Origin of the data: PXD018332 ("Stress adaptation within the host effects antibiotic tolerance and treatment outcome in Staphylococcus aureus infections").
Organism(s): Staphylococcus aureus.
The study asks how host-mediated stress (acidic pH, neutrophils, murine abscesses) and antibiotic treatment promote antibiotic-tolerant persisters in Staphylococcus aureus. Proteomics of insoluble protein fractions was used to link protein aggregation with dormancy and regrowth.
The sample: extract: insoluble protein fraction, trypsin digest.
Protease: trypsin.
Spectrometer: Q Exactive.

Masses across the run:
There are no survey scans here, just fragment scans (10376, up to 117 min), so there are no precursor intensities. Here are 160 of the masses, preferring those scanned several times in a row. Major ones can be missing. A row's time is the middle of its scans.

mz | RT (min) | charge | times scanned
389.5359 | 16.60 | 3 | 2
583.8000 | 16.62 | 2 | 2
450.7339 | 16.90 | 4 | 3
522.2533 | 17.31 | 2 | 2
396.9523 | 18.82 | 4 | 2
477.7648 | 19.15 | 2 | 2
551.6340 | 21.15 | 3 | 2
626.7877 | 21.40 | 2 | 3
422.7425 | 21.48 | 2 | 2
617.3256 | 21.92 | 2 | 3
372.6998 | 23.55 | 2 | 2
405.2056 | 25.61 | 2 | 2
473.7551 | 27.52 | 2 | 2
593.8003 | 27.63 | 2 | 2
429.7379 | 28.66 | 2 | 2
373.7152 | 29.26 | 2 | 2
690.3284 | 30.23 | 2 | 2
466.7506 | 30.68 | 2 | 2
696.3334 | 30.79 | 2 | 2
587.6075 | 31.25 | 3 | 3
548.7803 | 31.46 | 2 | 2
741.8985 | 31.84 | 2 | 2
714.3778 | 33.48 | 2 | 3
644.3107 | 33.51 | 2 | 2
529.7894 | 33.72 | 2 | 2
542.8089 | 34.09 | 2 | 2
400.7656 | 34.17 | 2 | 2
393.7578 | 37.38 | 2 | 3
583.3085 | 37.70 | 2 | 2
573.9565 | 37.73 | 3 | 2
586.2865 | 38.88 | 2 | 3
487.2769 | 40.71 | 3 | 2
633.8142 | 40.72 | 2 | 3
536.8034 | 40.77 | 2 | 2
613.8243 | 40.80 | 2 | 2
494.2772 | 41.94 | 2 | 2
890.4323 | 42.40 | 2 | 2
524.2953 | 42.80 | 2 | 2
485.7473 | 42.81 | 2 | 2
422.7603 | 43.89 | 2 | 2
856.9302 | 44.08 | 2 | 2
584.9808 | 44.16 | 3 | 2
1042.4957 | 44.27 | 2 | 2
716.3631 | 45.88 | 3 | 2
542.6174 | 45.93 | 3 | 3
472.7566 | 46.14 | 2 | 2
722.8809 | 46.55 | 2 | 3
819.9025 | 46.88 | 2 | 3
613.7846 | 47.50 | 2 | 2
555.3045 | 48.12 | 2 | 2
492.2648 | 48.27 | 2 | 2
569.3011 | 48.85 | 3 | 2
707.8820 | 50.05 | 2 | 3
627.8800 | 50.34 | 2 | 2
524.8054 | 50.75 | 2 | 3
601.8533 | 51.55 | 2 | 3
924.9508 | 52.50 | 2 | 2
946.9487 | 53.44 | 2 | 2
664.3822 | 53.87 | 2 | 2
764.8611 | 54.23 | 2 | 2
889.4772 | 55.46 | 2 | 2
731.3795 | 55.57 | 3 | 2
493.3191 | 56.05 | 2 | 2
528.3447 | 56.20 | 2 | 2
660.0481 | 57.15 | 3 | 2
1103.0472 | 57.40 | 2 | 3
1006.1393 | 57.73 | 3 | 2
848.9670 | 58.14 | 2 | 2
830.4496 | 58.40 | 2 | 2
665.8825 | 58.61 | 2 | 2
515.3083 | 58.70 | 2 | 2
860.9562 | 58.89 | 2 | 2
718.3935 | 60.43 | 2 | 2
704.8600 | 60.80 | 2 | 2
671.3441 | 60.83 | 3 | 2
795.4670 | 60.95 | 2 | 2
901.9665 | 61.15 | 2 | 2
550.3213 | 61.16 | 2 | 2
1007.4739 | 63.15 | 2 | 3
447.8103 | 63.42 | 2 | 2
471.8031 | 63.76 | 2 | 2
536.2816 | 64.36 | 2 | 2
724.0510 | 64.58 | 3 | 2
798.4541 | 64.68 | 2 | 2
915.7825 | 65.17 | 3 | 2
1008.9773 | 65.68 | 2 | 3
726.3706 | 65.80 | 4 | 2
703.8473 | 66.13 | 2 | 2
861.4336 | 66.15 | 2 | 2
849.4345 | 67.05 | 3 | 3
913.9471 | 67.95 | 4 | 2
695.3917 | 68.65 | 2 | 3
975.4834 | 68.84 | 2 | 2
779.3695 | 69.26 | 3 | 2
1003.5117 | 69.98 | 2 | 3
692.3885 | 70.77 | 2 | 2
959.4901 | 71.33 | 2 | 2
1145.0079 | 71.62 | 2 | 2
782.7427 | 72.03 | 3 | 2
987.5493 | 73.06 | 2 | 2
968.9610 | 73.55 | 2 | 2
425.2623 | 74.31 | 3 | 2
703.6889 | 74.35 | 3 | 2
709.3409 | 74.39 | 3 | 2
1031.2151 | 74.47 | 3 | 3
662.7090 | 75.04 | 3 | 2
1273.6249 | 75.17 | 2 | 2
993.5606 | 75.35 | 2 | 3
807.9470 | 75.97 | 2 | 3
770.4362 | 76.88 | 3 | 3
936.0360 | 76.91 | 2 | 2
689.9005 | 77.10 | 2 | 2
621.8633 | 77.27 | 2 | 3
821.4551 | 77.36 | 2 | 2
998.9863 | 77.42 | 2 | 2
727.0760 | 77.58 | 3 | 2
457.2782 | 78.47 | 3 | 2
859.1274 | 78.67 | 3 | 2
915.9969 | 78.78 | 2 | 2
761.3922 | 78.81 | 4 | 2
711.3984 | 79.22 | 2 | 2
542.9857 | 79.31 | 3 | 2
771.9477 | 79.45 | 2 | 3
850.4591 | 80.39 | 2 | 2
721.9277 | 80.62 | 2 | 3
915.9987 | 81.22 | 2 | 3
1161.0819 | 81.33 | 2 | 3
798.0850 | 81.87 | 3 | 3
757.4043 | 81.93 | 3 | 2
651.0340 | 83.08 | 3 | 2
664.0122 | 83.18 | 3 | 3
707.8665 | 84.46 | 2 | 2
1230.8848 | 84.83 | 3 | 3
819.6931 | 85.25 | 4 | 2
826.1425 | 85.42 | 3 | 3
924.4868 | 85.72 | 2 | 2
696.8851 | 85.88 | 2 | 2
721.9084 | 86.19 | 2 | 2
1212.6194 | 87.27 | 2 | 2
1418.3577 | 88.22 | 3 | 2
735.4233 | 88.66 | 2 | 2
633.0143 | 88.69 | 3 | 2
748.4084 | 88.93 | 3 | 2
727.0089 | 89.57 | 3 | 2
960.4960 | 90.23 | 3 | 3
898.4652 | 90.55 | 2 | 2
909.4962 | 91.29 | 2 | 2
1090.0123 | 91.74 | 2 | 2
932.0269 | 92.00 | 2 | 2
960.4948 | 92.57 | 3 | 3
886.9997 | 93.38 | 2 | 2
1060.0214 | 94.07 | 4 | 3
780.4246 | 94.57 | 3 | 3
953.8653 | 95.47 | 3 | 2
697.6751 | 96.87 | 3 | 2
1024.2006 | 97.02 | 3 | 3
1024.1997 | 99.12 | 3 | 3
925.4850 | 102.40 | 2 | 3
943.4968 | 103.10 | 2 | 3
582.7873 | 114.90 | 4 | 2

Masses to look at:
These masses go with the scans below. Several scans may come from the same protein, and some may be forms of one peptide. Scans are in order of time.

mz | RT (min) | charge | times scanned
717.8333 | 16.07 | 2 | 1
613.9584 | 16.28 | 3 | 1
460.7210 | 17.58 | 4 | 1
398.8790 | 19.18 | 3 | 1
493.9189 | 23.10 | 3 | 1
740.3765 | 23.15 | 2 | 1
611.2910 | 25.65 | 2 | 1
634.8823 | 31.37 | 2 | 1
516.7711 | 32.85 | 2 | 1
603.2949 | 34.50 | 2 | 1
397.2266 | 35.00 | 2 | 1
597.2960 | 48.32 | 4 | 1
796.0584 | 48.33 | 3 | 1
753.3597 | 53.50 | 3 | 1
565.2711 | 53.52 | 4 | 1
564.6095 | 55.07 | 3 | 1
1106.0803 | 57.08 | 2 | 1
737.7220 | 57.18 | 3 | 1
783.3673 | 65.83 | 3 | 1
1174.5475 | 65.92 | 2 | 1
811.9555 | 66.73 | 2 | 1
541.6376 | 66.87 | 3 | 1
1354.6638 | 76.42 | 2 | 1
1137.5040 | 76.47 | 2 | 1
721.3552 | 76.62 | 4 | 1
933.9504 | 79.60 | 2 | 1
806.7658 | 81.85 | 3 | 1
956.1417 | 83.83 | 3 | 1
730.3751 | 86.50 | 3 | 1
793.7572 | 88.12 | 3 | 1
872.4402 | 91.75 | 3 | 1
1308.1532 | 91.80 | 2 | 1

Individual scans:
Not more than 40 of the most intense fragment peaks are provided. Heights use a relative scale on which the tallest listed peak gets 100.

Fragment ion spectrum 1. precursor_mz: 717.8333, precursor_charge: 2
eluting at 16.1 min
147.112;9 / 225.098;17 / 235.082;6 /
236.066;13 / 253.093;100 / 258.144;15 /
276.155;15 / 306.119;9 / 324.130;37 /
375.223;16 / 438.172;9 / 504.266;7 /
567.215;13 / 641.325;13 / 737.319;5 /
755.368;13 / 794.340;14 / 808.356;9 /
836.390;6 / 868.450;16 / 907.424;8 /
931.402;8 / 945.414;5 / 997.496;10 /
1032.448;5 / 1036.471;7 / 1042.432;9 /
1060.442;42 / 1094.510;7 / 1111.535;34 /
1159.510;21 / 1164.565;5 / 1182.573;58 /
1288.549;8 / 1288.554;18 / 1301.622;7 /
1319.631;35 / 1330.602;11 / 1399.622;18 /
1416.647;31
Ions assigned: 147.112 y1, 225.098 a2, 235.082 b2-H2O, 253.093 b2, 258.144 y2-H2O, 276.155 y2, 306.119 b3-H2O, 324.130 b3, 375.223 y3, 438.172 b4, 504.266 y4, 567.215 b5, 641.325 y5, 755.368 y6, 794.340 b7, 868.450 y7, 931.402 b8, 997.496 y8, 1032.448 a9, 1042.432 b9-H2O, 1060.442 b9, 1094.510 y9-NH3, 1111.535 y9, 1159.510 b10, 1164.565 y10-H2O, 1182.573 y10, 1288.554 b11, 1301.622 y11-H2O, 1319.631 y11
Sequence: DHANELNHEVEK
Probability: 99%
From: Uncharacterized protein SAV0968 (SAV0968, Q99VC2)

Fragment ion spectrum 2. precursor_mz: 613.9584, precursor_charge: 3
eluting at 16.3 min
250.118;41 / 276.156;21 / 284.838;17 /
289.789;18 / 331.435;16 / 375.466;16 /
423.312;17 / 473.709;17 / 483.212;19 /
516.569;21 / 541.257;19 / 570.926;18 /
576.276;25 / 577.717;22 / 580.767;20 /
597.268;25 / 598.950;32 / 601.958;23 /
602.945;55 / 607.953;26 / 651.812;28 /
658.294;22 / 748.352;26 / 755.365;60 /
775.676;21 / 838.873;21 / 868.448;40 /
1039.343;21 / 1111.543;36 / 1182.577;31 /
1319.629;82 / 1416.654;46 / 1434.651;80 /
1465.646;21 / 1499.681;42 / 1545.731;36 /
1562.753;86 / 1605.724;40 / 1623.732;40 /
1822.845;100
Against scan 1, this peptide measures about 405.20 Da heavier. The peaks in common include that scan's y2, y6, y7, y9, y10 and y11. Shifted by that mass: scan 1's b2 to 658.294 (b5 here), b9 to 1465.646 (b12 here).
Ions assigned: 250.118 a2, 276.156 y2, 607.953 p-H2O(3+), 651.812 y11-NH3(2+), 658.294 b5, 755.365 y6, 838.873 b14-NH3(2+), 868.448 y7, 1111.543 y9, 1182.577 y10, 1319.629 y11, 1416.654 y12-H2O, 1434.651 y12, 1465.646 b12, 1545.731 y13-NH3, 1562.753 y13
Sequence: NYKDHANELNHEVEK
Probability: 99%
From: Uncharacterized protein SAV0968 (SAV0968, Q99VC2)

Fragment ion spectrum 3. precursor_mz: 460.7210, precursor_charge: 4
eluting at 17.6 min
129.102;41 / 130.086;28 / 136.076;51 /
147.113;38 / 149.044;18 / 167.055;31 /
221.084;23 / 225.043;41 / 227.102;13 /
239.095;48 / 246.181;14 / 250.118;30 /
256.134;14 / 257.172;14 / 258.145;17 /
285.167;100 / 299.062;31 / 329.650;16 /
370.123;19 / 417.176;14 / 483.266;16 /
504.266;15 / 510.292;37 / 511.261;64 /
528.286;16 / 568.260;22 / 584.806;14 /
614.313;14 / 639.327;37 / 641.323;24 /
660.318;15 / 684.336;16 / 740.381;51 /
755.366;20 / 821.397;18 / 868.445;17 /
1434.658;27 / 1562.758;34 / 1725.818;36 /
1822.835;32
The same neutral mass as scan 2, at another charge. The peaks in common include that scan's y6, y7, y12 and y13.
Ions assigned: 129.102 y1-H2O, 130.086 y1-NH3, 136.076 immonium Y, 147.113 y1, 250.118 a2, 258.145 y2-H2O, 329.650 b5(2+), 504.266 y4, 641.323 y5, 660.318 y11(2+), 755.366 y6, 868.445 y7, 1434.658 y12, 1562.758 y13, 1725.818 y14
Sequence: NYKDHANELNHEVEK
Probability: 99%
From: Uncharacterized protein SAV0968 (SAV0968, Q99VC2)

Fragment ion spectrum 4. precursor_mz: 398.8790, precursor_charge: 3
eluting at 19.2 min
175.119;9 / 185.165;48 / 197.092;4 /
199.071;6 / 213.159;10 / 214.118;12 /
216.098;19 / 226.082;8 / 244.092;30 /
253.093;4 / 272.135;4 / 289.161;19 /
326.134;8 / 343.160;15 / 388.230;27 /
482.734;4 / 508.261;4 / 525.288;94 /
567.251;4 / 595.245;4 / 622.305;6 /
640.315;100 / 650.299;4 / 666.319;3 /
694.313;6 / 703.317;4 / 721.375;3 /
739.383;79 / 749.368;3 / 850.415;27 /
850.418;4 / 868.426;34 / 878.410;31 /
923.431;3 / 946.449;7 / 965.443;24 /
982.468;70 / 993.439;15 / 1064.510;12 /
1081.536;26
Ions assigned: 175.119 y1, 185.165 a2, 213.159 b2, 214.118 internal-VN, 216.098 internal-NE-CO, 226.082 internal-NE-H2O, 244.092 internal-NE, 253.093 internal-DH, 272.135 y2-NH3, 289.161 y2, 343.160 internal-VNE, 388.230 y3, 482.734 y8-H2O(2+), 508.261 y4-NH3, 525.288 y4, 622.305 y5-H2O, 640.315 y5, 721.375 y6-H2O, 739.383 y6, 850.418 y7-H2O, 868.426 y7, 965.443 y8-NH3, 982.468 y8, 1064.510 y9-NH3, 1081.536 y9
Sequence: IVNEVDHVNR
Probability: 99%
From: GMP synthase [glutamine-hydrolyzing] (guaA, P64296)

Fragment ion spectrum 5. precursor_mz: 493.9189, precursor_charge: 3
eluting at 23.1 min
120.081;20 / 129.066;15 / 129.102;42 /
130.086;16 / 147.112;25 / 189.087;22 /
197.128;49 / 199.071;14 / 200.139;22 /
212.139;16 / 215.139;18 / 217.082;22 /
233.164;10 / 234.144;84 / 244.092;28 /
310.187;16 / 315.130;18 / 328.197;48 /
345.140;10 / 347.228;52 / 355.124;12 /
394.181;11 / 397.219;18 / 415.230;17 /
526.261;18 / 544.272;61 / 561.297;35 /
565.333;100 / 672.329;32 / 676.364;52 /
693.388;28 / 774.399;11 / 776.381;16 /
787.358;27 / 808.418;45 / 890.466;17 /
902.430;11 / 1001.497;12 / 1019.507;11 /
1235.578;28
Ions assigned: 120.081 immonium F, 129.102 y1-H2O, 130.086 y1-NH3, 147.112 y1, 189.087 internal-SE-CO, 199.071 internal-SE-H2O, 200.139 b2, 217.082 internal-SE, 234.144 y2, 244.092 internal-QD, 310.187 b3-H2O, 315.130 internal-DQA, 328.197 b3, 345.140 internal-QSE, 347.228 y3, 394.181 b7(2+), 397.219 b4-H2O, 415.230 b4, 526.261 b5-H2O, 544.272 b5, 565.333 y5, 672.329 b6, 676.364 y6-NH3, 693.388 y6, 787.358 b7, 808.418 y7
Sequence: KAQSEQDQAFLSK
Probability: 99%
From: Uncharacterized protein SAV0968 (SAV0968, Q99VC2)

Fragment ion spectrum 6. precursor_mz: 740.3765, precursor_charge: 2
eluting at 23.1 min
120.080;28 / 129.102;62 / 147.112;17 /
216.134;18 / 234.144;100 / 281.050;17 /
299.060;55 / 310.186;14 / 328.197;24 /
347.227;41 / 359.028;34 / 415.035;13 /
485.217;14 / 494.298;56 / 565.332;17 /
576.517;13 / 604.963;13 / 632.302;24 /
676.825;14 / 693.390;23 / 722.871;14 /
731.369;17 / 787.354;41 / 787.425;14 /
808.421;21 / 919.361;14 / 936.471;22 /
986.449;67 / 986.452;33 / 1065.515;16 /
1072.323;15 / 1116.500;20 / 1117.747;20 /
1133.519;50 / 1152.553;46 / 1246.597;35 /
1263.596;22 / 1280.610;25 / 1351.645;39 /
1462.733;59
The same neutral mass as scan 5, at another charge and at about the same time. Recurring here: scan 5's b3, b7, y1, y2, y3, y5, y6 and y7.
Ions assigned: 120.080 immonium F, 129.102 y1-H2O, 147.112 y1, 216.134 y2-H2O, 234.144 y2, 310.186 b3-H2O, 328.197 b3, 347.227 y3, 485.217 b9-NH3(2+), 494.298 y4, 565.332 y5, 693.390 y6, 731.369 p-H2O(2+), 787.354 b7, 808.421 y7, 936.471 y8, 986.452 b9, 1065.515 y9, 1116.500 b10-NH3, 1133.519 b10, 1152.553 y10, 1246.597 b11, 1280.610 y11, 1351.645 y12
Sequence: KAQSEQDQAFLSK
Probability: 99%
From: Uncharacterized protein SAV0968 (SAV0968, Q99VC2)

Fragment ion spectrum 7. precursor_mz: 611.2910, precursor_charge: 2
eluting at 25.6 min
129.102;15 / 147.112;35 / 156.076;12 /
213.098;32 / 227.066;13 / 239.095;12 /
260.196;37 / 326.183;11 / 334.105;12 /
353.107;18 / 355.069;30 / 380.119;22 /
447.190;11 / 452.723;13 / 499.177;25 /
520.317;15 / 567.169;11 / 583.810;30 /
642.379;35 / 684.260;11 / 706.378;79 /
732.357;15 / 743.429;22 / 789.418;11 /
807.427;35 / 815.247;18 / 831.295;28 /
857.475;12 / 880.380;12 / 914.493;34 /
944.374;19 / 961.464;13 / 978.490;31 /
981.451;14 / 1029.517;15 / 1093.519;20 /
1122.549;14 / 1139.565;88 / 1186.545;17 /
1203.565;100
Ions assigned: 129.102 y1-H2O, 147.112 y1, 227.066 b2-NH3, 260.196 y2, 334.105 internal-GEM[Oxidation], 447.190 internal-GEM[Oxidation]I, 452.723 y8-NH3(2+), 499.177 b5-NH3, 520.317 y4, 642.379 y6-CH4SO, 684.260 b7-H2O, 706.378 y6, 743.429 y7-CH4SO, 789.418 y7-H2O, 807.427 y7, 831.295 b8-H2O, 857.475 y8-CH4SO, 914.493 y9-CH4SO, 944.374 b9-H2O, 961.464 y9-NH3, 978.490 y9, 1029.517 y10-CH4SO, 1093.519 y10
Sequence: QDGNTGEM[Oxidation]ILK
Probability: 99%
From: Uncharacterized protein SAV0968 (SAV0968, Q99VC2)

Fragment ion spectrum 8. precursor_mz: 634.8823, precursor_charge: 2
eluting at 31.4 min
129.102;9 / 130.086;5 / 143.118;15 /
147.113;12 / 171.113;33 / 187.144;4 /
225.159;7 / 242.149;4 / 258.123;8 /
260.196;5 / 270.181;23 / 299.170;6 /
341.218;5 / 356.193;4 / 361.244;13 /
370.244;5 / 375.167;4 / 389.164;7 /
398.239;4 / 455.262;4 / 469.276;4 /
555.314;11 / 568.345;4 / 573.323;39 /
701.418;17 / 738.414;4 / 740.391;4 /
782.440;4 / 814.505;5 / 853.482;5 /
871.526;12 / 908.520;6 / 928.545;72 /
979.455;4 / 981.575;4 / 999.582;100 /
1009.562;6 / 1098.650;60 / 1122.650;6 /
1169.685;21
Ions assigned: 129.102 y1-H2O, 130.086 y1-NH3, 143.118 a2, 147.113 y1, 171.113 b2, 242.149 internal-AVA, 260.196 y2, 270.181 b3, 299.170 internal-AVAG, 341.218 b4, 361.244 y3, 370.244 a5, 398.239 b5, 455.262 b6, 555.314 y5-H2O, 568.345 b7, 573.323 y5, 701.418 y6, 814.505 y7, 871.526 y8, 908.520 b10, 928.545 y9, 981.575 y10-H2O, 999.582 y10, 1009.562 b11, 1098.650 y11, 1122.650 b12, 1169.685 y12
Sequence: VAVAGGIKPDTIK
Probability: 99%
From: 3-hexulose-6-phosphate synthase (SAV0570, Q99W39)

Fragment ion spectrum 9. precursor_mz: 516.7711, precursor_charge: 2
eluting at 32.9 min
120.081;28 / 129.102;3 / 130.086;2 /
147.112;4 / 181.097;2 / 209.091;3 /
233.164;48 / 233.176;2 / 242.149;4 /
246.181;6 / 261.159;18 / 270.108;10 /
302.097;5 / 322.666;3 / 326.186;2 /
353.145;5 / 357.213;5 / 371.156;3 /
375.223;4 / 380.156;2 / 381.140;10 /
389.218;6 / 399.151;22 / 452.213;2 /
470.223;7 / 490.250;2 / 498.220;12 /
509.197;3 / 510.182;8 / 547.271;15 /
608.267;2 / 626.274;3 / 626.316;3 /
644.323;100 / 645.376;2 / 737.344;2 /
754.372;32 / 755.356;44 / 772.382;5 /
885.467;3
Ions assigned: 120.081 immonium F, 129.102 y1-H2O, 130.086 y1-NH3, 147.112 y1, 233.164 a2, 242.149 internal-LQ, 246.181 y2, 261.159 b2, 270.108 internal-PGD, 302.097 internal-GDE, 322.666 y6(2+), 357.213 y3-H2O, 375.223 y3, 389.218 b3, 399.151 internal-PGDE, 490.250 y4, 498.220 internal-PGDEV, 547.271 y5, 626.316 y6-H2O, 644.323 y6, 754.372 y7-H2O, 755.356 y7-NH3, 772.382 y7, 885.467 y8
Sequence: FLQPGDEVK
Probability: 99%
From: Uncharacterized protein SAV0968 (SAV0968, Q99VC2)

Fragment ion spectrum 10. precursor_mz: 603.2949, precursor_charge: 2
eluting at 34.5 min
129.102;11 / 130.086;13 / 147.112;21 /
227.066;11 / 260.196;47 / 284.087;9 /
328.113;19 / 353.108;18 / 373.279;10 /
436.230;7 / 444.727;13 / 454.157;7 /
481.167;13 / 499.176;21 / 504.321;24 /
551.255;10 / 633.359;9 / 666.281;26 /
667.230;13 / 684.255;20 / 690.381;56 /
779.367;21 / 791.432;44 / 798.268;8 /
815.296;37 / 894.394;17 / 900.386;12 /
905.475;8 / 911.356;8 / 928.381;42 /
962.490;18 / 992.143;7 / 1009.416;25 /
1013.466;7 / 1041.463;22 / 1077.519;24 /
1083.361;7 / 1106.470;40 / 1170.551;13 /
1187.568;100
Compared with scan 7, this peptide measures about 15.99 Da lighter. Shared peaks include scan 7's y1 and y2. Moved by the same mass: that scan's y4 to 504.321, y6 to 690.381, y7 to 791.432, y9 to 962.490, y10 to 1077.519.
Ions assigned: 129.102 y1-H2O, 130.086 y1-NH3, 147.112 y1, 227.066 b2-NH3, 260.196 y2, 284.087 b3-NH3, 373.279 y3, 444.727 y8-NH3(2+), 499.176 b5-NH3, 504.321 y4, 633.359 y5, 684.255 b7-H2O, 690.381 y6, 791.432 y7, 815.296 b8-H2O, 905.475 y8, 928.381 b9-H2O, 962.490 y9, 1041.463 b10-H2O, 1077.519 y10
Sequence: QDGNTGEMILK
Probability: 99%
From: Uncharacterized protein SAV0968 (SAV0968, Q99VC2)

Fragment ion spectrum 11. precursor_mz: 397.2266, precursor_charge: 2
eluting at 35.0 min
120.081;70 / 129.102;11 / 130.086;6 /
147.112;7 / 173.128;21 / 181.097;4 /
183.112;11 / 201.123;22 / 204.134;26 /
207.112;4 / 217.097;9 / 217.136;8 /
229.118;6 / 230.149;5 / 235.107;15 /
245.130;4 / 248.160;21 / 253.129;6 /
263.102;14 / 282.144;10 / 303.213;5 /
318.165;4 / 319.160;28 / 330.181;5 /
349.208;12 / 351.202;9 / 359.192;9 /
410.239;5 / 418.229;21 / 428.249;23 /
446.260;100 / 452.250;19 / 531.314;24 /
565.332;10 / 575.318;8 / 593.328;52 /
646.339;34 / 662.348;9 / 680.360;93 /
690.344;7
Ions assigned: 120.081 immonium F, 129.102 y1-H2O, 130.086 y1-NH3, 147.112 y1, 173.128 a2, 183.112 b2-H2O, 201.123 b2, 207.112 internal-SF-CO, 217.097 internal-SF-H2O, 235.107 internal-SF, 330.181 b3-H2O, 428.249 y4-H2O, 446.260 y4, 575.318 y5-H2O, 593.328 y5, 662.348 y6-H2O, 680.360 y6
Sequence: LSFGELK
Probability: 80%
From: RepB family plasmid replication initiator protein (GAY51_13220, A0A6A9GYV9), if the peptide is right
Apparently also in the isolation window: FDIVDGK [z=2] - 204.134 y2, 263.102 b2, 319.160 y3, 418.229 y4, 531.314 y5, 646.339 y6

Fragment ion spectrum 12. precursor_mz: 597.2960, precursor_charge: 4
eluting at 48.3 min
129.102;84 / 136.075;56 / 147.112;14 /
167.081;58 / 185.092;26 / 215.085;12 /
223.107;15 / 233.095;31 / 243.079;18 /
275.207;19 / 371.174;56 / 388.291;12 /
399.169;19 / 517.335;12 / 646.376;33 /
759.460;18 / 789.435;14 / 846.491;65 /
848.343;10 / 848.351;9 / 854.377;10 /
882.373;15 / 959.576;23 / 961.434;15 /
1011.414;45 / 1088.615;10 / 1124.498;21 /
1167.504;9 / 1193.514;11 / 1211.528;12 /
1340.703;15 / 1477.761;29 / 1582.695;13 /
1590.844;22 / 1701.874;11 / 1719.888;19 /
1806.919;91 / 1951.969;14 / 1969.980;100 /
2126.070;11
Ions assigned: 129.102 y1-H2O, 136.075 immonium Y, 147.112 y1, 233.095 a2, 243.079 b2-H2O, 275.207 y2, 388.291 y3, 399.169 b4-H2O, 517.335 y4, 646.376 y5, 759.460 y6, 846.491 y7, 959.576 y8, 1088.615 y9, 1340.703 y11, 1477.761 y12, 1590.844 y13, 1701.874 y14-H2O, 1719.888 y14, 1806.919 y15, 1951.969 y16-H2O, 1969.980 y16, 2126.070 y18
Sequence: EMGVYSELHDHEISIEEIKK
Probability: 99%
From: GMP synthase [glutamine-hydrolyzing] (guaA, P64296)

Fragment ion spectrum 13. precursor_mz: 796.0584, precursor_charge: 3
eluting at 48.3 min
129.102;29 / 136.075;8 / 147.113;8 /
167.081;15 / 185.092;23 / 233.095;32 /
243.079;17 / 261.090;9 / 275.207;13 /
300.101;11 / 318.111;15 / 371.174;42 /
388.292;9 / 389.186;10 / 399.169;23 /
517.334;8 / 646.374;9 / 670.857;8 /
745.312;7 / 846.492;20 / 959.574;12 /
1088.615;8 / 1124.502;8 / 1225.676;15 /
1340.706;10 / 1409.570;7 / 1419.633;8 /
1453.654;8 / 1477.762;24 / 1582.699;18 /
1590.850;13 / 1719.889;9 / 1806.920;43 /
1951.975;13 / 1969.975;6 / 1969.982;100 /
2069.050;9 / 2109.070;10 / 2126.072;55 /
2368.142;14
The same neutral mass as scan 12, in a different charge state and at about the same time. Shared peaks include scan 12's y9, y11, y12, y13, y14, y15, y16 and y18.
Ions assigned: 129.102 y1-H2O, 136.075 immonium Y, 147.113 y1, 233.095 a2, 243.079 b2-H2O, 261.090 b2, 275.207 y2, 300.101 b3-H2O, 318.111 b3, 388.292 y3, 399.169 b4-H2O, 517.334 y4, 646.374 y5, 670.857 y11(2+), 846.492 y7, 959.574 y8, 1088.615 y9, 1225.676 y10, 1340.706 y11, 1409.570 b12-H2O, 1477.762 y12, 1590.850 y13, 1719.889 y14, 1806.920 y15, 1951.975 y16-H2O, 1969.982 y16, 2069.050 y17, 2126.072 y18
Sequence: EMGVYSELHDHEISIEEIKK
Probability: 99%
From: GMP synthase [glutamine-hydrolyzing] (guaA, P64296)

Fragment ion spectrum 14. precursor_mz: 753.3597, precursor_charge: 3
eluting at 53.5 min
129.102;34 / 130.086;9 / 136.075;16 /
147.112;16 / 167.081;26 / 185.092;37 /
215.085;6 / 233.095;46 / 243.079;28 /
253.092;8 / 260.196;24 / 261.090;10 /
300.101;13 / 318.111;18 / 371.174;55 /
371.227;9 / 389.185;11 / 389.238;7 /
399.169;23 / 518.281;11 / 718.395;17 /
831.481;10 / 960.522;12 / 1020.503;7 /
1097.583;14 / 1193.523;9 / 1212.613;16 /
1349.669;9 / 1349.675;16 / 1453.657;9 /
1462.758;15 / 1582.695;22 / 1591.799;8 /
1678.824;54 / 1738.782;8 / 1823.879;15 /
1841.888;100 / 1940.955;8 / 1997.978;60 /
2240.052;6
Compared with scan 13, this peptide measures about 128.10 Da lighter. The peaks in common include that scan's b2, b3 and y1. Shifted by that mass: scan 13's y3 to 260.196 (y2 here), y4 to 389.238 (y3 here), y5 to 518.281 (y4 here), y7 to 718.395 (y6 here), y8 to 831.481 (y7 here).
Ions assigned: 129.102 y1-H2O, 130.086 y1-NH3, 136.075 immonium Y, 147.112 y1, 233.095 a2, 243.079 b2-H2O, 253.092 internal-HD, 260.196 y2, 261.090 b2, 300.101 b3-H2O, 318.111 b3, 371.227 y3-H2O, 389.238 y3, 399.169 b4-H2O, 518.281 y4, 718.395 y6, 831.481 y7, 960.522 y8, 1097.583 y9, 1212.613 y10, 1349.669 y11, 1462.758 y12, 1591.799 y13, 1678.824 y14, 1823.879 y15-H2O, 1841.888 y15, 1940.955 y16, 1997.978 y17
Sequence: EMGVYSELHDHEISIEEIK
Probability: 99%
From: GMP synthase [glutamine-hydrolyzing] (guaA, P64296)

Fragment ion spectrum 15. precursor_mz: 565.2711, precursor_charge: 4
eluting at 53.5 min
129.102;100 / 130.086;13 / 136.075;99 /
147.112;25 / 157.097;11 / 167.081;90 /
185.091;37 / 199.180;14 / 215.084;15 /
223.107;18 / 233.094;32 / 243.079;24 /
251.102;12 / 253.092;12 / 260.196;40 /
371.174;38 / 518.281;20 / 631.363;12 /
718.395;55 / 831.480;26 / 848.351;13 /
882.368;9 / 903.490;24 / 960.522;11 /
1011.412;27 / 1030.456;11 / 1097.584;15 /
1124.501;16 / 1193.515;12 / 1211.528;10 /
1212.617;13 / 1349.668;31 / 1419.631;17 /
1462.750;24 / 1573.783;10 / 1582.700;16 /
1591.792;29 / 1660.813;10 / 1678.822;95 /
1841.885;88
Same neutral mass as scan 14, at another charge and at about the same time. The peaks in common include scan 14's y8, y9, y10, y11, y12, y13, y14 and y15.
Ions assigned: 129.102 y1-H2O, 130.086 y1-NH3, 136.075 immonium Y, 147.112 y1, 157.097 internal-GV, 223.107 internal-YS-CO, 233.094 a2, 243.079 b2-H2O, 251.102 internal-YS, 253.092 internal-HD, 260.196 y2, 518.281 y4, 631.363 y5, 718.395 y6, 831.480 y7, 960.522 y8, 1097.584 y9, 1212.617 y10, 1349.668 y11, 1462.750 y12, 1573.783 y13-H2O, 1591.792 y13, 1660.813 y14-H2O, 1678.822 y14, 1841.885 y15
Sequence: EMGVYSELHDHEISIEEIK
Probability: 99%
From: GMP synthase [glutamine-hydrolyzing] (guaA, P64296)

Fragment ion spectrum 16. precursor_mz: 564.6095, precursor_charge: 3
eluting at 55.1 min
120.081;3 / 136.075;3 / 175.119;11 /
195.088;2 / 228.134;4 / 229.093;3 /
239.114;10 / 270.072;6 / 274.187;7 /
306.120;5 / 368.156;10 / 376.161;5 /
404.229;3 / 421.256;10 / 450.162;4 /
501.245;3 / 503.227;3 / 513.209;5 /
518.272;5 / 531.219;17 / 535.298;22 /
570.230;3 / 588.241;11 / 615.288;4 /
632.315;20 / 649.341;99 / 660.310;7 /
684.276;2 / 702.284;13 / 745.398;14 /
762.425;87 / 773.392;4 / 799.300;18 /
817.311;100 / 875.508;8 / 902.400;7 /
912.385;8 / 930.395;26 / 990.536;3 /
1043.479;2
Ions assigned: 120.081 immonium F, 136.075 immonium Y, 175.119 y1, 228.134 internal-LN, 229.093 internal-NN, 239.114 b2, 274.187 y2, 368.156 b3, 376.161 internal-NNF, 404.229 y3-NH3, 421.256 y3, 450.162 internal-YGND, 503.227 a4, 513.209 b4-H2O, 518.272 y4-NH3, 531.219 b4, 535.298 y4, 570.230 b5-H2O, 588.241 b5, 632.315 y5-NH3, 649.341 y5, 684.276 b6-H2O, 702.284 b6, 745.398 y6-NH3, 762.425 y6, 799.300 b7-H2O, 817.311 b7, 875.508 y7, 902.400 a8, 912.385 b8-H2O, 930.395 b8, 990.536 y8, 1043.479 b9
Sequence: HTEYGNDLLNNFVR
Probability: 99%
From: GMP synthase [glutamine-hydrolyzing] (guaA, P64296)

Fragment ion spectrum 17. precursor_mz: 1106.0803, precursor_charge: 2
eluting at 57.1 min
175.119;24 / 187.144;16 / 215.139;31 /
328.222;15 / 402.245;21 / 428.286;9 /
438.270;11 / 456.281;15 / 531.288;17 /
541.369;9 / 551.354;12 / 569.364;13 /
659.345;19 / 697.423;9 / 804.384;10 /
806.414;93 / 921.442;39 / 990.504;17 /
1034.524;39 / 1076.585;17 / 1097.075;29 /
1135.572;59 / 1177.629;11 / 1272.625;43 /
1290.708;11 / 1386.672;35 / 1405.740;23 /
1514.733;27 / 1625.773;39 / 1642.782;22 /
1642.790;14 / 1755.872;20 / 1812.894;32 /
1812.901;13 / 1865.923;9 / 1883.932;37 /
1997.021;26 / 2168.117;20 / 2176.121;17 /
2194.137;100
Ions assigned: 175.119 y1, 187.144 a2, 215.139 b2, 328.222 b3, 402.245 y3, 428.286 a5, 438.270 b5-H2O, 456.281 b5, 531.288 y4, 541.369 a6, 551.354 b6-H2O, 569.364 b6, 659.345 y5, 697.423 b7, 806.414 y6, 921.442 y7, 990.504 y17-NH3(2+), 1034.524 y8, 1076.585 b10, 1097.075 p-H2O(2+), 1135.572 y9, 1177.629 b11, 1272.625 y10, 1290.708 b12, 1386.672 y11, 1405.740 b13, 1514.733 y12, 1625.773 y13-NH3, 1642.790 y13, 1755.872 y14, 1812.901 y15, 1865.923 y16-H2O, 1883.932 y16, 1997.021 y17
Sequence: TLLAGLQQNHTLDFQEQVR
Probability: 99%
From: Uncharacterized protein SAV0968 (SAV0968, Q99VC2)

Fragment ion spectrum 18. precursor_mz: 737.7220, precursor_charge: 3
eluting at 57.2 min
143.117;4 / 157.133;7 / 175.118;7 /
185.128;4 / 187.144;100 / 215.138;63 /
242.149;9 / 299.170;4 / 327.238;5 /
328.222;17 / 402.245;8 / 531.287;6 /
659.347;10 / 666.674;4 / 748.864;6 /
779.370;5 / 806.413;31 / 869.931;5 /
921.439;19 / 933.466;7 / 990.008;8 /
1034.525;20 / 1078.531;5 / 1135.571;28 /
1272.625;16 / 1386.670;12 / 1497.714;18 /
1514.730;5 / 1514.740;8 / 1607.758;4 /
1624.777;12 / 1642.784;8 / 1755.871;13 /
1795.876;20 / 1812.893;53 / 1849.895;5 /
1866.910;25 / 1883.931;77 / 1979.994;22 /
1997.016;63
Same neutral mass as scan 17, in a different charge state and at about the same time. Shared peaks include scan 17's y10, y11, y12, y13, y14, y15, y16 and y17.
Ions assigned: 157.133 internal-LA-CO, 175.118 y1, 185.128 internal-LA, 187.144 a2, 215.138 b2, 242.149 internal-LQ, 299.170 internal-GLQ, 328.222 b3, 402.245 y3, 531.287 y4, 659.347 y5, 748.864 y12-H2O(2+), 806.413 y6, 869.931 y14-NH3(2+), 921.439 y7, 933.466 y16-H2O(2+), 990.008 y17-H2O(2+), 1034.525 y8, 1135.571 y9, 1272.625 y10, 1386.670 y11, 1497.714 y12-NH3, 1514.730 y12, 1624.777 y13-H2O, 1642.784 y13, 1755.871 y14, 1795.876 y15-NH3, 1812.893 y15, 1866.910 y16-NH3, 1883.931 y16, 1979.994 y17-NH3, 1997.016 y17
Sequence: TLLAGLQQNHTLDFQEQVR
Probability: 99%
From: Uncharacterized protein SAV0968 (SAV0968, Q99VC2)

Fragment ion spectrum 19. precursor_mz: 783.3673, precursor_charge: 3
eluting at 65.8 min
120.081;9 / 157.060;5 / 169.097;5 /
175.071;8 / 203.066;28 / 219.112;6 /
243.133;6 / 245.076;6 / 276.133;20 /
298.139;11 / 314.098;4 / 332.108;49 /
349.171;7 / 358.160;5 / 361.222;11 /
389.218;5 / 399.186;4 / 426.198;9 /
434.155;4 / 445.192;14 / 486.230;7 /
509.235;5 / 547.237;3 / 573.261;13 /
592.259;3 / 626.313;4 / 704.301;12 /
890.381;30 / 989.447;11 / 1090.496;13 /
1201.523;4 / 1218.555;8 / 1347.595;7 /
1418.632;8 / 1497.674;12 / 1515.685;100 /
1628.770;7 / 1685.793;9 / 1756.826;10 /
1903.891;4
Ions assigned: 120.081 immonium F, 169.097 internal-PA, 175.071 a2, 203.066 b2, 219.112 internal-FA, 243.133 internal-EL, 245.076 internal-DE, 276.133 internal-FAG, 298.139 internal-PAE, 314.098 b3-H2O, 332.108 b3, 349.171 y3, 358.160 internal-DEL, 389.218 internal-LFAG, 426.198 internal-PAEQ, 445.192 b4, 486.230 y4, 573.261 y5, 592.259 b5, 626.313 internal-PAEQTV, 704.301 y6, 890.381 y7, 989.447 y8, 1090.496 y9, 1201.523 y10-NH3, 1218.555 y10, 1347.595 y11, 1418.632 y12, 1497.674 y13-H2O, 1515.685 y13, 1628.770 y14, 1685.793 y15, 1756.826 y16, 1903.891 y17
Sequence: SDELFAGLPAEQTVWMSHSDK
Probability: 99%
From: GMP synthase [glutamine-hydrolyzing] (guaA, P64296)

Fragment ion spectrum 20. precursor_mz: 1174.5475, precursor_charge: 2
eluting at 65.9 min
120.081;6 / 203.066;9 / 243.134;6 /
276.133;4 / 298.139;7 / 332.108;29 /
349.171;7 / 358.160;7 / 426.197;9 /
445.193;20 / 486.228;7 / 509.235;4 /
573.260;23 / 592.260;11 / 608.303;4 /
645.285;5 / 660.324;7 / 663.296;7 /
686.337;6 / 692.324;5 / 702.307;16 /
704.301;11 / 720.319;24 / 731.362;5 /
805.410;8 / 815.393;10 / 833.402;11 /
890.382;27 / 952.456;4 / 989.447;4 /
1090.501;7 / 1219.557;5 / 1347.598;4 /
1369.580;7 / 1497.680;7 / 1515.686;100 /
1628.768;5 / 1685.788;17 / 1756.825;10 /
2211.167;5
Same neutral mass as scan 19, in a different charge state and at about the same time. The peaks in common include scan 19's y7, y8, y9, y11, y13, y14, y15 and y16.
Ions assigned: 120.081 immonium F, 203.066 b2, 243.134 internal-EL, 276.133 internal-FAG, 298.139 internal-PAE, 332.108 b3, 349.171 y3, 358.160 internal-DEL, 426.197 internal-PAEQ, 445.193 b4, 486.228 y4, 573.260 y5, 592.260 b5, 645.285 b6-H2O, 663.296 b6, 692.324 a7, 702.307 b7-H2O, 704.301 y6, 720.319 b7, 805.410 a8, 815.393 b8-H2O, 833.402 b8, 890.382 y7, 952.456 y17(2+), 989.447 y8, 1090.501 y9, 1347.598 y11, 1497.680 y13-H2O, 1515.686 y13, 1628.768 y14, 1685.788 y15, 1756.825 y16
Sequence: SDELFAGLPAEQTVWMSHSDK
Probability: 99%
From: GMP synthase [glutamine-hydrolyzing] (guaA, P64296)

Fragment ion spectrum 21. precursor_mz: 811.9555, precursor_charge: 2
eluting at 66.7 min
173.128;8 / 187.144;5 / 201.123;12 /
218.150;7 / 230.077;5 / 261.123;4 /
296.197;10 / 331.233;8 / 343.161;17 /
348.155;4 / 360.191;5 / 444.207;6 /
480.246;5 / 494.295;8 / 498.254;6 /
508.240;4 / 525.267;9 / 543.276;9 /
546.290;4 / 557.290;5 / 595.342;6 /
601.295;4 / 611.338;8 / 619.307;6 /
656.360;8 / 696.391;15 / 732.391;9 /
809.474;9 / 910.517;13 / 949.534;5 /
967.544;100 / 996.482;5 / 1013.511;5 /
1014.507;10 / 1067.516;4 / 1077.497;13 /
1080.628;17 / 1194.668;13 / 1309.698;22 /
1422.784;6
Ions assigned: 173.128 a2, 201.123 b2, 218.150 y2, 230.077 internal-DN, 296.197 b3-H2O, 331.233 y3, 343.161 internal-IDN, 444.207 internal-TIDN, 494.295 y4, 525.267 b5-H2O, 543.276 b5, 595.342 y5, 656.360 b6, 696.391 y6, 809.474 y7, 910.517 y8, 949.534 y9-H2O, 967.544 y9, 1080.628 y10, 1194.668 y11, 1309.698 y12, 1422.784 y13
Sequence: VTIDNIGTLTTYIAK
Probability: 99%
From: Uncharacterized protein SAV0968 (SAV0968, Q99VC2)

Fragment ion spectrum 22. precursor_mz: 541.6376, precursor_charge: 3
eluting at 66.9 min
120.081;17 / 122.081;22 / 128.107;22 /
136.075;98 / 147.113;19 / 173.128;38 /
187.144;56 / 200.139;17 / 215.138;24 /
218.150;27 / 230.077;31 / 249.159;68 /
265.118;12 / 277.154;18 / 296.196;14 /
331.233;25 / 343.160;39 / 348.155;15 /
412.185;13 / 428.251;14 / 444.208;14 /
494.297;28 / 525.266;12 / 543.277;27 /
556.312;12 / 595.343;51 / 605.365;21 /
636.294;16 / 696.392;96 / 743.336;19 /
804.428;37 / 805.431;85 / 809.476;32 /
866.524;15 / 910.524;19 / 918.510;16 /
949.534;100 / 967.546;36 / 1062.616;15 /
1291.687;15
The same neutral mass as scan 21, in a different charge state and at about the same time. Recurring here: that scan's y2, y3, y4, y5, y6, y7, y8 and y9.
Ions assigned: 136.075 immonium Y, 147.113 y1, 173.128 a2, 187.144 internal-TI-CO, 200.139 y2-H2O, 215.138 internal-TI, 218.150 y2, 230.077 internal-DN, 249.159 internal-YI-CO, 265.118 internal-TY, 277.154 internal-YI, 296.196 b3-H2O, 331.233 y3, 343.160 internal-IDN, 444.208 internal-TIDN, 494.297 y4, 525.266 b5-H2O, 543.277 b5, 595.343 y5, 696.392 y6, 809.476 y7, 910.524 y8, 949.534 y9-H2O, 967.546 y9, 1062.616 y10-H2O, 1291.687 y12-H2O
Sequence: VTIDNIGTLTTYIAK
Probability: 99%
From: Uncharacterized protein SAV0968 (SAV0968, Q99VC2)

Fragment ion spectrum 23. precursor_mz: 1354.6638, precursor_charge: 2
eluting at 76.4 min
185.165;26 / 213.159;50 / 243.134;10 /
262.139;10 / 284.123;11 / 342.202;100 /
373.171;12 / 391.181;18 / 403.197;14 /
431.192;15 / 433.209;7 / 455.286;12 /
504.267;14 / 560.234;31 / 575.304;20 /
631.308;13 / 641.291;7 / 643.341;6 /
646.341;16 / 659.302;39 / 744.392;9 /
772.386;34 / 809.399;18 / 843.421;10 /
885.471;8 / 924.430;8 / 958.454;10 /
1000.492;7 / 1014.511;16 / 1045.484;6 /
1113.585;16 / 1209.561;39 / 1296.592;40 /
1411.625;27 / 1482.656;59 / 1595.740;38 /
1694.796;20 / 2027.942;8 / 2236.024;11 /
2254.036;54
Ions assigned: 185.165 a2, 213.159 b2, 243.134 internal-IE, 262.139 y2, 284.123 internal-PEG, 342.202 b3, 373.171 y3-H2O, 391.181 y3, 431.192 internal-PEGF, 433.209 internal-GFEV, 455.286 b4, 504.267 y4, 560.234 internal-PEGFE, 575.304 y5, 646.341 y6, 659.302 internal-PEGFEV, 809.399 y7, 885.471 b8, 924.430 y8, 1014.511 b9, 1113.585 b10, 1209.561 y11, 1296.592 y12, 1411.625 y13, 1482.656 y14, 1595.740 y15, 1694.796 y16, 2027.942 y19, 2236.024 y21-H2O, 2254.036 y21
Sequence: VIEIPEGFEVIADSPSTDYAAIEDK
Probability: 99%
From: GMP synthase [glutamine-hydrolyzing] (guaA, P64296)

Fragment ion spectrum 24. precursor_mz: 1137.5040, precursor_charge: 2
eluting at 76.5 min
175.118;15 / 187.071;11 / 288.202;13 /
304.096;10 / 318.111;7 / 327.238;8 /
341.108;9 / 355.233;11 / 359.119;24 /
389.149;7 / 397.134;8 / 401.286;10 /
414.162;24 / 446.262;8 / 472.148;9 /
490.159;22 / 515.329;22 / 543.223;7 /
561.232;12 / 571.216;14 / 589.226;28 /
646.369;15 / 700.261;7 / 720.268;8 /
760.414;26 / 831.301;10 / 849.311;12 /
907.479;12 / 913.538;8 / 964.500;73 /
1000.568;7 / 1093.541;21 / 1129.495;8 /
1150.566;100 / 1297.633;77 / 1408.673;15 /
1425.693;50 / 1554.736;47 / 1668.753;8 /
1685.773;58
Ions assigned: 175.118 y1, 187.071 b2, 288.202 y2, 304.096 internal-GDM, 341.108 b4-H2O, 359.119 b4, 389.149 internal-MEQ, 401.286 y3, 472.148 b5-H2O, 490.159 b5, 515.329 y4, 561.232 a6, 571.216 b6-H2O, 589.226 b6, 646.369 y5, 720.268 b7, 760.414 y6, 831.301 b8-H2O, 849.311 b8, 907.479 y7, 964.500 y8, 1093.541 y9, 1150.566 y10, 1297.633 y11, 1408.673 y12-NH3, 1425.693 y12, 1554.736 y13, 1668.753 y14-NH3, 1685.773 y14
Sequence: GEGDMVMEQFGEGFNMNIIR
Probability: 99%
From: GMP synthase [glutamine-hydrolyzing] (guaA, P64296)

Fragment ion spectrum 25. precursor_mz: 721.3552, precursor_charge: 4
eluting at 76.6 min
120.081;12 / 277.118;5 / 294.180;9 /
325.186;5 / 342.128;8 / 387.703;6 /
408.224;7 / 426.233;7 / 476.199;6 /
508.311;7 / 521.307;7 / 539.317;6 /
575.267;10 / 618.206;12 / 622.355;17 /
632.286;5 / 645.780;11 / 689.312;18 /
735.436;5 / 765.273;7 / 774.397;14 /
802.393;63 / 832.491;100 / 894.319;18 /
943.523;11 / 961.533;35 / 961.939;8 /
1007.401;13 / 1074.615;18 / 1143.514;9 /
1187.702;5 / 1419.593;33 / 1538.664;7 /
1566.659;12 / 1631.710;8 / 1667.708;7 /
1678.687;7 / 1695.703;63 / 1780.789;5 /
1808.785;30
Ions assigned: 120.081 immonium F, 277.118 internal-EF, 294.180 y2, 325.186 internal-PIN, 342.128 internal-PED, 426.233 internal-PINT, 476.199 b4, 508.311 y4, 539.317 internal-PINTL, 575.267 b5, 618.206 internal-PEDM[Oxidation]E, 622.355 y5, 632.286 b6, 645.780 b12(2+), 689.312 b7, 735.436 y6, 765.273 internal-PEDM[Oxidation]EF, 774.397 a8, 802.393 b8, 832.491 y7, 943.523 y8-H2O, 961.533 y8, 1074.615 y9, 1143.514 b11, 1187.702 y10, 1419.593 b13, 1538.664 a14, 1566.659 b14, 1631.710 b15-CH4SO, 1667.708 a15, 1678.687 b15-NH3, 1695.703 b15, 1780.789 a16, 1808.785 b16
Sequence: SHHNVGGLPEDM[Oxidation]EFELIEPINTLFK
Probability: 99%
From: GMP synthase [glutamine-hydrolyzing] (guaA, P64296)

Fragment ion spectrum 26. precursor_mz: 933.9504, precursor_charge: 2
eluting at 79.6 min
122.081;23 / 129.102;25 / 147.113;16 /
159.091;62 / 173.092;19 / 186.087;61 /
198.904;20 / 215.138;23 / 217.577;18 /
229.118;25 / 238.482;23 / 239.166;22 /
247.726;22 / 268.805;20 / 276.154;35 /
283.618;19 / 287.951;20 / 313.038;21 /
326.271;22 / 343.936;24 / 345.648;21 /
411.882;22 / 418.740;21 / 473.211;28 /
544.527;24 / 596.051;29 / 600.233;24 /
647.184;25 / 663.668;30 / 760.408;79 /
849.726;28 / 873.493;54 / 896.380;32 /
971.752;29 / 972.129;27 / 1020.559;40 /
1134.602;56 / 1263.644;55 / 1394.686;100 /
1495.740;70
Ions assigned: 129.102 y1-H2O, 147.113 y1, 159.091 immonium W, 186.087 b2, 276.154 y2, 473.211 b4, 760.408 y6, 873.493 y7, 1020.559 y8, 1134.602 y9, 1263.644 y10, 1394.686 y11, 1495.740 y12
Sequence: GQWTMENFIEIEIEK
Probability: 99%
From: GMP synthase [glutamine-hydrolyzing] (guaA, P64296)

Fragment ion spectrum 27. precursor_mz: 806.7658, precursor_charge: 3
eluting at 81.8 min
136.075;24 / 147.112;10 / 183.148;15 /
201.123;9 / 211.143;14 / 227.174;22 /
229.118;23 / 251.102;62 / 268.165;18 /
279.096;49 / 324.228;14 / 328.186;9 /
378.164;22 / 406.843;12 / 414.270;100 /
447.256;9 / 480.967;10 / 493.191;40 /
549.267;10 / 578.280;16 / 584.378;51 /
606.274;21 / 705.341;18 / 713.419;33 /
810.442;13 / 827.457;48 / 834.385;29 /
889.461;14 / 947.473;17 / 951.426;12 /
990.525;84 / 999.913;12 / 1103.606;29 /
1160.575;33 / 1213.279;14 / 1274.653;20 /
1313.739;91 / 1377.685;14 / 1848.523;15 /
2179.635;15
Ions assigned: 136.075 immonium Y, 147.112 y1, 183.148 internal-PI-CO, 201.123 internal-DI-CO, 211.143 internal-PI, 227.174 internal-II, 229.118 internal-DI, 251.102 a2, 268.165 internal-GLP, 279.096 b2, 324.228 internal-PII, 328.186 internal-VDI, 378.164 b3, 414.270 y4, 493.191 b4, 578.280 a5, 584.378 y6, 606.274 b5, 705.341 b6, 713.419 y7, 827.457 y8, 834.385 b7, 947.473 b8, 990.525 y9, 1103.606 y10, 1313.739 y12
Sequence: DYVDIVEIGTPIIYNEGLPAVK
Probability: 99%
From: 3-hexulose-6-phosphate synthase (SAV0570, Q99W39)

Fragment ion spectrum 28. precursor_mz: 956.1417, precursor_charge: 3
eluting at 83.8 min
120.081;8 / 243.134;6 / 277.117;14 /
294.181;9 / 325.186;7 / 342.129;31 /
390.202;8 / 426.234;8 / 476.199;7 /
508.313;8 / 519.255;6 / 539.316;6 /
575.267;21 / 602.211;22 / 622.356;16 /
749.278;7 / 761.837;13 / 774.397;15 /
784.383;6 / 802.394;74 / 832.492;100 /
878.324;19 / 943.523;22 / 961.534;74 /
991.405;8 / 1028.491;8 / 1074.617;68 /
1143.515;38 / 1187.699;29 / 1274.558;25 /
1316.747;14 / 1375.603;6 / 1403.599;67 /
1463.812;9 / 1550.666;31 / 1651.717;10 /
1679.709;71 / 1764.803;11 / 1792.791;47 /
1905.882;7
Compared with scan 25, this peptide measures about 15.99 Da lighter. Recurring here: scan 25's b11, y2, y4, y5, y7, y8, y9 and y10. Moved by the same mass: scan 25's b13 to 1403.599, b14 to 1550.666, b15 to 1679.709, b16 to 1792.791.
Ions assigned: 120.081 immonium F, 243.134 internal-EL, 277.117 internal-EF, 294.181 y2, 325.186 internal-PIN, 342.129 internal-PED, 390.202 internal-FEL, 426.234 internal-PINT, 476.199 b4, 508.313 y4, 539.316 internal-PINTL, 575.267 b5, 602.211 internal-PEDME, 622.356 y5, 749.278 internal-PEDMEF, 774.397 a8, 784.383 b8-H2O, 802.394 b8, 832.492 y7, 943.523 y8-H2O, 961.534 y8, 1028.491 b10, 1074.617 y9, 1143.515 b11, 1187.699 y10, 1274.558 b12, 1316.747 y11, 1375.603 a13, 1403.599 b13, 1463.812 y12, 1550.666 b14, 1651.717 a15, 1679.709 b15, 1764.803 a16, 1792.791 b16, 1905.882 b17
Sequence: SHHNVGGLPEDMEFELIEPINTLFK
Probability: 99%
From: GMP synthase [glutamine-hydrolyzing] (guaA, P64296)

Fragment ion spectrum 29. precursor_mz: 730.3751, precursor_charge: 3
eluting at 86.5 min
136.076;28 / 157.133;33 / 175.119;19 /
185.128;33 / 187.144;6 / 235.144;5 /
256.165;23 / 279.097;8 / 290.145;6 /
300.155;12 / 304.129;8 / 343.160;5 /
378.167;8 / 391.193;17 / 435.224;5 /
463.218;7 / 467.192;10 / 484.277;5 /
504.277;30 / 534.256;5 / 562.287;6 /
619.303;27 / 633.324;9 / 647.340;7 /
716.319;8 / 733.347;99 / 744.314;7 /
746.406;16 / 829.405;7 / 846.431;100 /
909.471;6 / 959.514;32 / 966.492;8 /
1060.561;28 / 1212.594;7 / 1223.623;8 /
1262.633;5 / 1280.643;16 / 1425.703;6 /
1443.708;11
Ions assigned: 136.076 immonium Y, 157.133 a2, 175.119 y1, 185.128 b2, 256.165 b3, 279.097 internal-DY, 290.145 y2, 300.155 internal-ALD, 343.160 internal-IND, 378.167 internal-DYV, 391.193 y3, 435.224 internal-GYTI, 463.218 internal-ALDY, 484.277 b5, 504.277 y4, 619.303 y5, 647.340 b6, 716.319 y6-NH3, 733.347 y6, 746.406 b7, 829.405 y7-NH3, 846.431 y7, 909.471 b8, 959.514 y8, 966.492 b9, 1060.561 y9, 1212.594 b11-H2O, 1223.623 y10, 1262.633 y11-H2O, 1280.643 y11, 1425.703 y12-H2O, 1443.708 y12
Sequence: ALALDYVYGYTIINDITDR
Probability: 99%
From: Uncharacterized protein SAV0968 (SAV0968, Q99VC2)

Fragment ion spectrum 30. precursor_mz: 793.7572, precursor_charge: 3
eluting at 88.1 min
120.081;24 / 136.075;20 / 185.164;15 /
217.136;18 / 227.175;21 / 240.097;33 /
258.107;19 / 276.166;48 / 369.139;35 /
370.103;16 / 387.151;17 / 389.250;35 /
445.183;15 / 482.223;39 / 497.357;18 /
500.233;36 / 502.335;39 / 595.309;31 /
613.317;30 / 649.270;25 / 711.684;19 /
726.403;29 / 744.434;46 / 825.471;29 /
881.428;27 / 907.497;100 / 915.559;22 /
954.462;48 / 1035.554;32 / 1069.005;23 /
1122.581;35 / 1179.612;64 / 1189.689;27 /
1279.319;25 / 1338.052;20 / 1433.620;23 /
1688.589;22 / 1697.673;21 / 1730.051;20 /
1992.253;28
Ions assigned: 120.081 immonium F, 136.075 immonium Y, 227.175 internal-LI, 240.097 b2-H2O, 258.107 b2, 276.166 y2, 369.139 b3-H2O, 387.151 b3, 389.250 y3, 482.223 b4-H2O, 500.233 b4, 502.335 y4, 595.309 b5-H2O, 613.317 b5, 726.403 b6, 744.434 y6, 825.471 b7, 907.497 y7, 1035.554 y8, 1122.581 y9, 1179.612 y10
Sequence: EQELILVLDFGSQYNQLITR
Probability: 99%
From: GMP synthase [glutamine-hydrolyzing] (guaA, P64296)

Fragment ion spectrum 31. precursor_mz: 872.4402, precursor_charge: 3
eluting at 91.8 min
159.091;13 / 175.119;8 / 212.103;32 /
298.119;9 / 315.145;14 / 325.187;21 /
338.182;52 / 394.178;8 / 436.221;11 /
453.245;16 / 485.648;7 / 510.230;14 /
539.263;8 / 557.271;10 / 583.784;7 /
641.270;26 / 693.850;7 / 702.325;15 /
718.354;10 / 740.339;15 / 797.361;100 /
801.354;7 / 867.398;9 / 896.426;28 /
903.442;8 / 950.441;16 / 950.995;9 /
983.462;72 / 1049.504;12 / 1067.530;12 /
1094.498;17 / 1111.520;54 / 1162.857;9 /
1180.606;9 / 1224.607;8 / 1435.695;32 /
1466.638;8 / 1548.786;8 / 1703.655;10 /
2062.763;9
Ions assigned: 159.091 immonium W, 175.119 y1, 212.103 internal-PN, 315.145 internal-WQ, 325.187 internal-LPN, 338.182 y2, 453.245 internal-PNIQ, 510.230 y4, 539.263 b4-H2O, 557.271 b4, 641.270 y5, 702.325 b5-H2O, 718.354 y13(2+), 740.339 y6, 797.361 y7, 867.398 b6, 896.426 y8, 950.441 b7-H2O, 983.462 y9, 1049.504 b8-H2O, 1094.498 y10-NH3, 1111.520 y10, 1180.606 b9, 1224.607 y11, 1435.695 y13, 1548.786 y14
Sequence: EIWQYFTVLPNIQSVGVMGDYR
Probability: 99%
From: GMP synthase [glutamine-hydrolyzing] (guaA, P64296)

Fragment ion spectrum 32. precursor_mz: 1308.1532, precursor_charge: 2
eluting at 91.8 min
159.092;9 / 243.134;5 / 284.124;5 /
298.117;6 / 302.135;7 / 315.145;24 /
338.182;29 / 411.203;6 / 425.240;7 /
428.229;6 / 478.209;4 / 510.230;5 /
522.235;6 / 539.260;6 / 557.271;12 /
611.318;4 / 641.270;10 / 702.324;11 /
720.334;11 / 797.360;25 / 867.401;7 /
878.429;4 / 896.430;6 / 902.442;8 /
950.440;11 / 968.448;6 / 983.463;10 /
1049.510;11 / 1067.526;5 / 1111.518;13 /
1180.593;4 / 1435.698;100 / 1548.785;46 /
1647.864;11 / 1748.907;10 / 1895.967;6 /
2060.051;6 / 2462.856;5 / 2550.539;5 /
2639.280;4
Same neutral mass as scan 31, at another charge and at about the same time. Shared peaks include that scan's y4, y5, y7, y8, y9, y10, y13 and y14.
Ions assigned: 159.092 immonium W, 243.134 b2, 315.145 internal-WQ, 338.182 y2, 411.203 b3-H2O, 428.229 internal-IWQ, 478.209 internal-WQY, 510.230 y4, 539.260 b4-H2O, 557.271 b4, 641.270 y5, 702.324 b5-H2O, 720.334 b5, 797.360 y7, 867.401 b6, 896.430 y8, 950.440 b7-H2O, 968.448 b7, 983.463 y9, 1049.510 b8-H2O, 1067.526 b8, 1111.518 y10, 1180.593 b9, 1435.698 y13, 1548.785 y14, 1647.864 y15, 1748.907 y16, 1895.967 y17
Sequence: EIWQYFTVLPNIQSVGVMGDYR
Probability: 99%
From: GMP synthase [glutamine-hydrolyzing] (guaA, P64296)

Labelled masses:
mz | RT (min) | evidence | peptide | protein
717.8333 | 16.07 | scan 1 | DHANELNHEVEK | SAV0968
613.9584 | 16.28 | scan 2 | NYKDHANELNHEVEK | SAV0968
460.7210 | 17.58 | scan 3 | NYKDHANELNHEVEK | SAV0968
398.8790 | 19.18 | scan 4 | IVNEVDHVNR | guaA
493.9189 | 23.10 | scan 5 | KAQSEQDQAFLSK | SAV0968
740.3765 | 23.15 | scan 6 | KAQSEQDQAFLSK | SAV0968
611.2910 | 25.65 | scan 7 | QDGNTGEM[Oxidation]ILK | SAV0968
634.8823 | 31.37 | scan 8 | VAVAGGIKPDTIK | SAV0570
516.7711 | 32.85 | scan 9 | FLQPGDEVK | SAV0968
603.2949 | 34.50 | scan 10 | QDGNTGEMILK | SAV0968
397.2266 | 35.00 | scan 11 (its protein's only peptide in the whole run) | LSFGELK (uncertain) | RepB family plasmid replication initiator protein (A0A6A9GYV9), if the peptide is right (rests on one peptide)
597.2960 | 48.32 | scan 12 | EMGVYSELHDHEISIEEIKK | guaA
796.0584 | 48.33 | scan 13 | EMGVYSELHDHEISIEEIKK | guaA
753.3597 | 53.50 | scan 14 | EMGVYSELHDHEISIEEIK | guaA
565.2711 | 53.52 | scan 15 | EMGVYSELHDHEISIEEIK | guaA
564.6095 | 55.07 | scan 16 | HTEYGNDLLNNFVR | guaA
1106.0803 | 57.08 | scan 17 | TLLAGLQQNHTLDFQEQVR | SAV0968
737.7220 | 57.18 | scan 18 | TLLAGLQQNHTLDFQEQVR | SAV0968
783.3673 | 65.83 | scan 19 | SDELFAGLPAEQTVWMSHSDK | guaA
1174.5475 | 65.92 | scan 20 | SDELFAGLPAEQTVWMSHSDK | guaA
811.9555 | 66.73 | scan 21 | VTIDNIGTLTTYIAK | SAV0968
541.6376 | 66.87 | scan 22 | VTIDNIGTLTTYIAK | SAV0968
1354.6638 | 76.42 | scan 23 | VIEIPEGFEVIADSPSTDYAAIEDK | guaA
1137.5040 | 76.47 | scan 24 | GEGDMVMEQFGEGFNMNIIR | guaA
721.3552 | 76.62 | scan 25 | SHHNVGGLPEDM[Oxidation]EFELIEPINTLFK | guaA
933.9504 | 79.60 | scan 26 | GQWTMENFIEIEIEK | guaA
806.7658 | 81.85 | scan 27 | DYVDIVEIGTPIIYNEGLPAVK | SAV0570
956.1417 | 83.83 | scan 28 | SHHNVGGLPEDMEFELIEPINTLFK | guaA
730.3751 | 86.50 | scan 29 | ALALDYVYGYTIINDITDR | SAV0968
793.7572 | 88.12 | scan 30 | EQELILVLDFGSQYNQLITR | guaA
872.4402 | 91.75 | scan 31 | EIWQYFTVLPNIQSVGVMGDYR | guaA
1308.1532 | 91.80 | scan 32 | EIWQYFTVLPNIQSVGVMGDYR | guaA

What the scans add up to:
- Scans 1, 2, 3, 5, 6, 7, 9, 10, 17, 18, 21, 22 and 29: 8 peptides of Uncharacterized protein SAV0968 (SAV0968, Q99VC2). These scans cover residues 43-61, 101-115, 163-194, 230-240 and 277-300 of its 300 residues.
- Scans 4, 12, 13, 14, 15, 16, 19, 20, 23, 24, 25, 26, 28, 30, 31 and 32: 11 peptides of GMP synthase [glutamine-hydrolyzing] (guaA, P64296). These scans cover residues 6-25, 29-48, 117-162, 177-190, 197-211, 259-278, 345-369, 431-452 and 488-497 of its 513 residues.
- Scans 8 and 27: 2 peptides of 3-hexulose-6-phosphate synthase (SAV0570, Q99W39). These scans cover residues 24-45 and 162-174 of its 210 residues.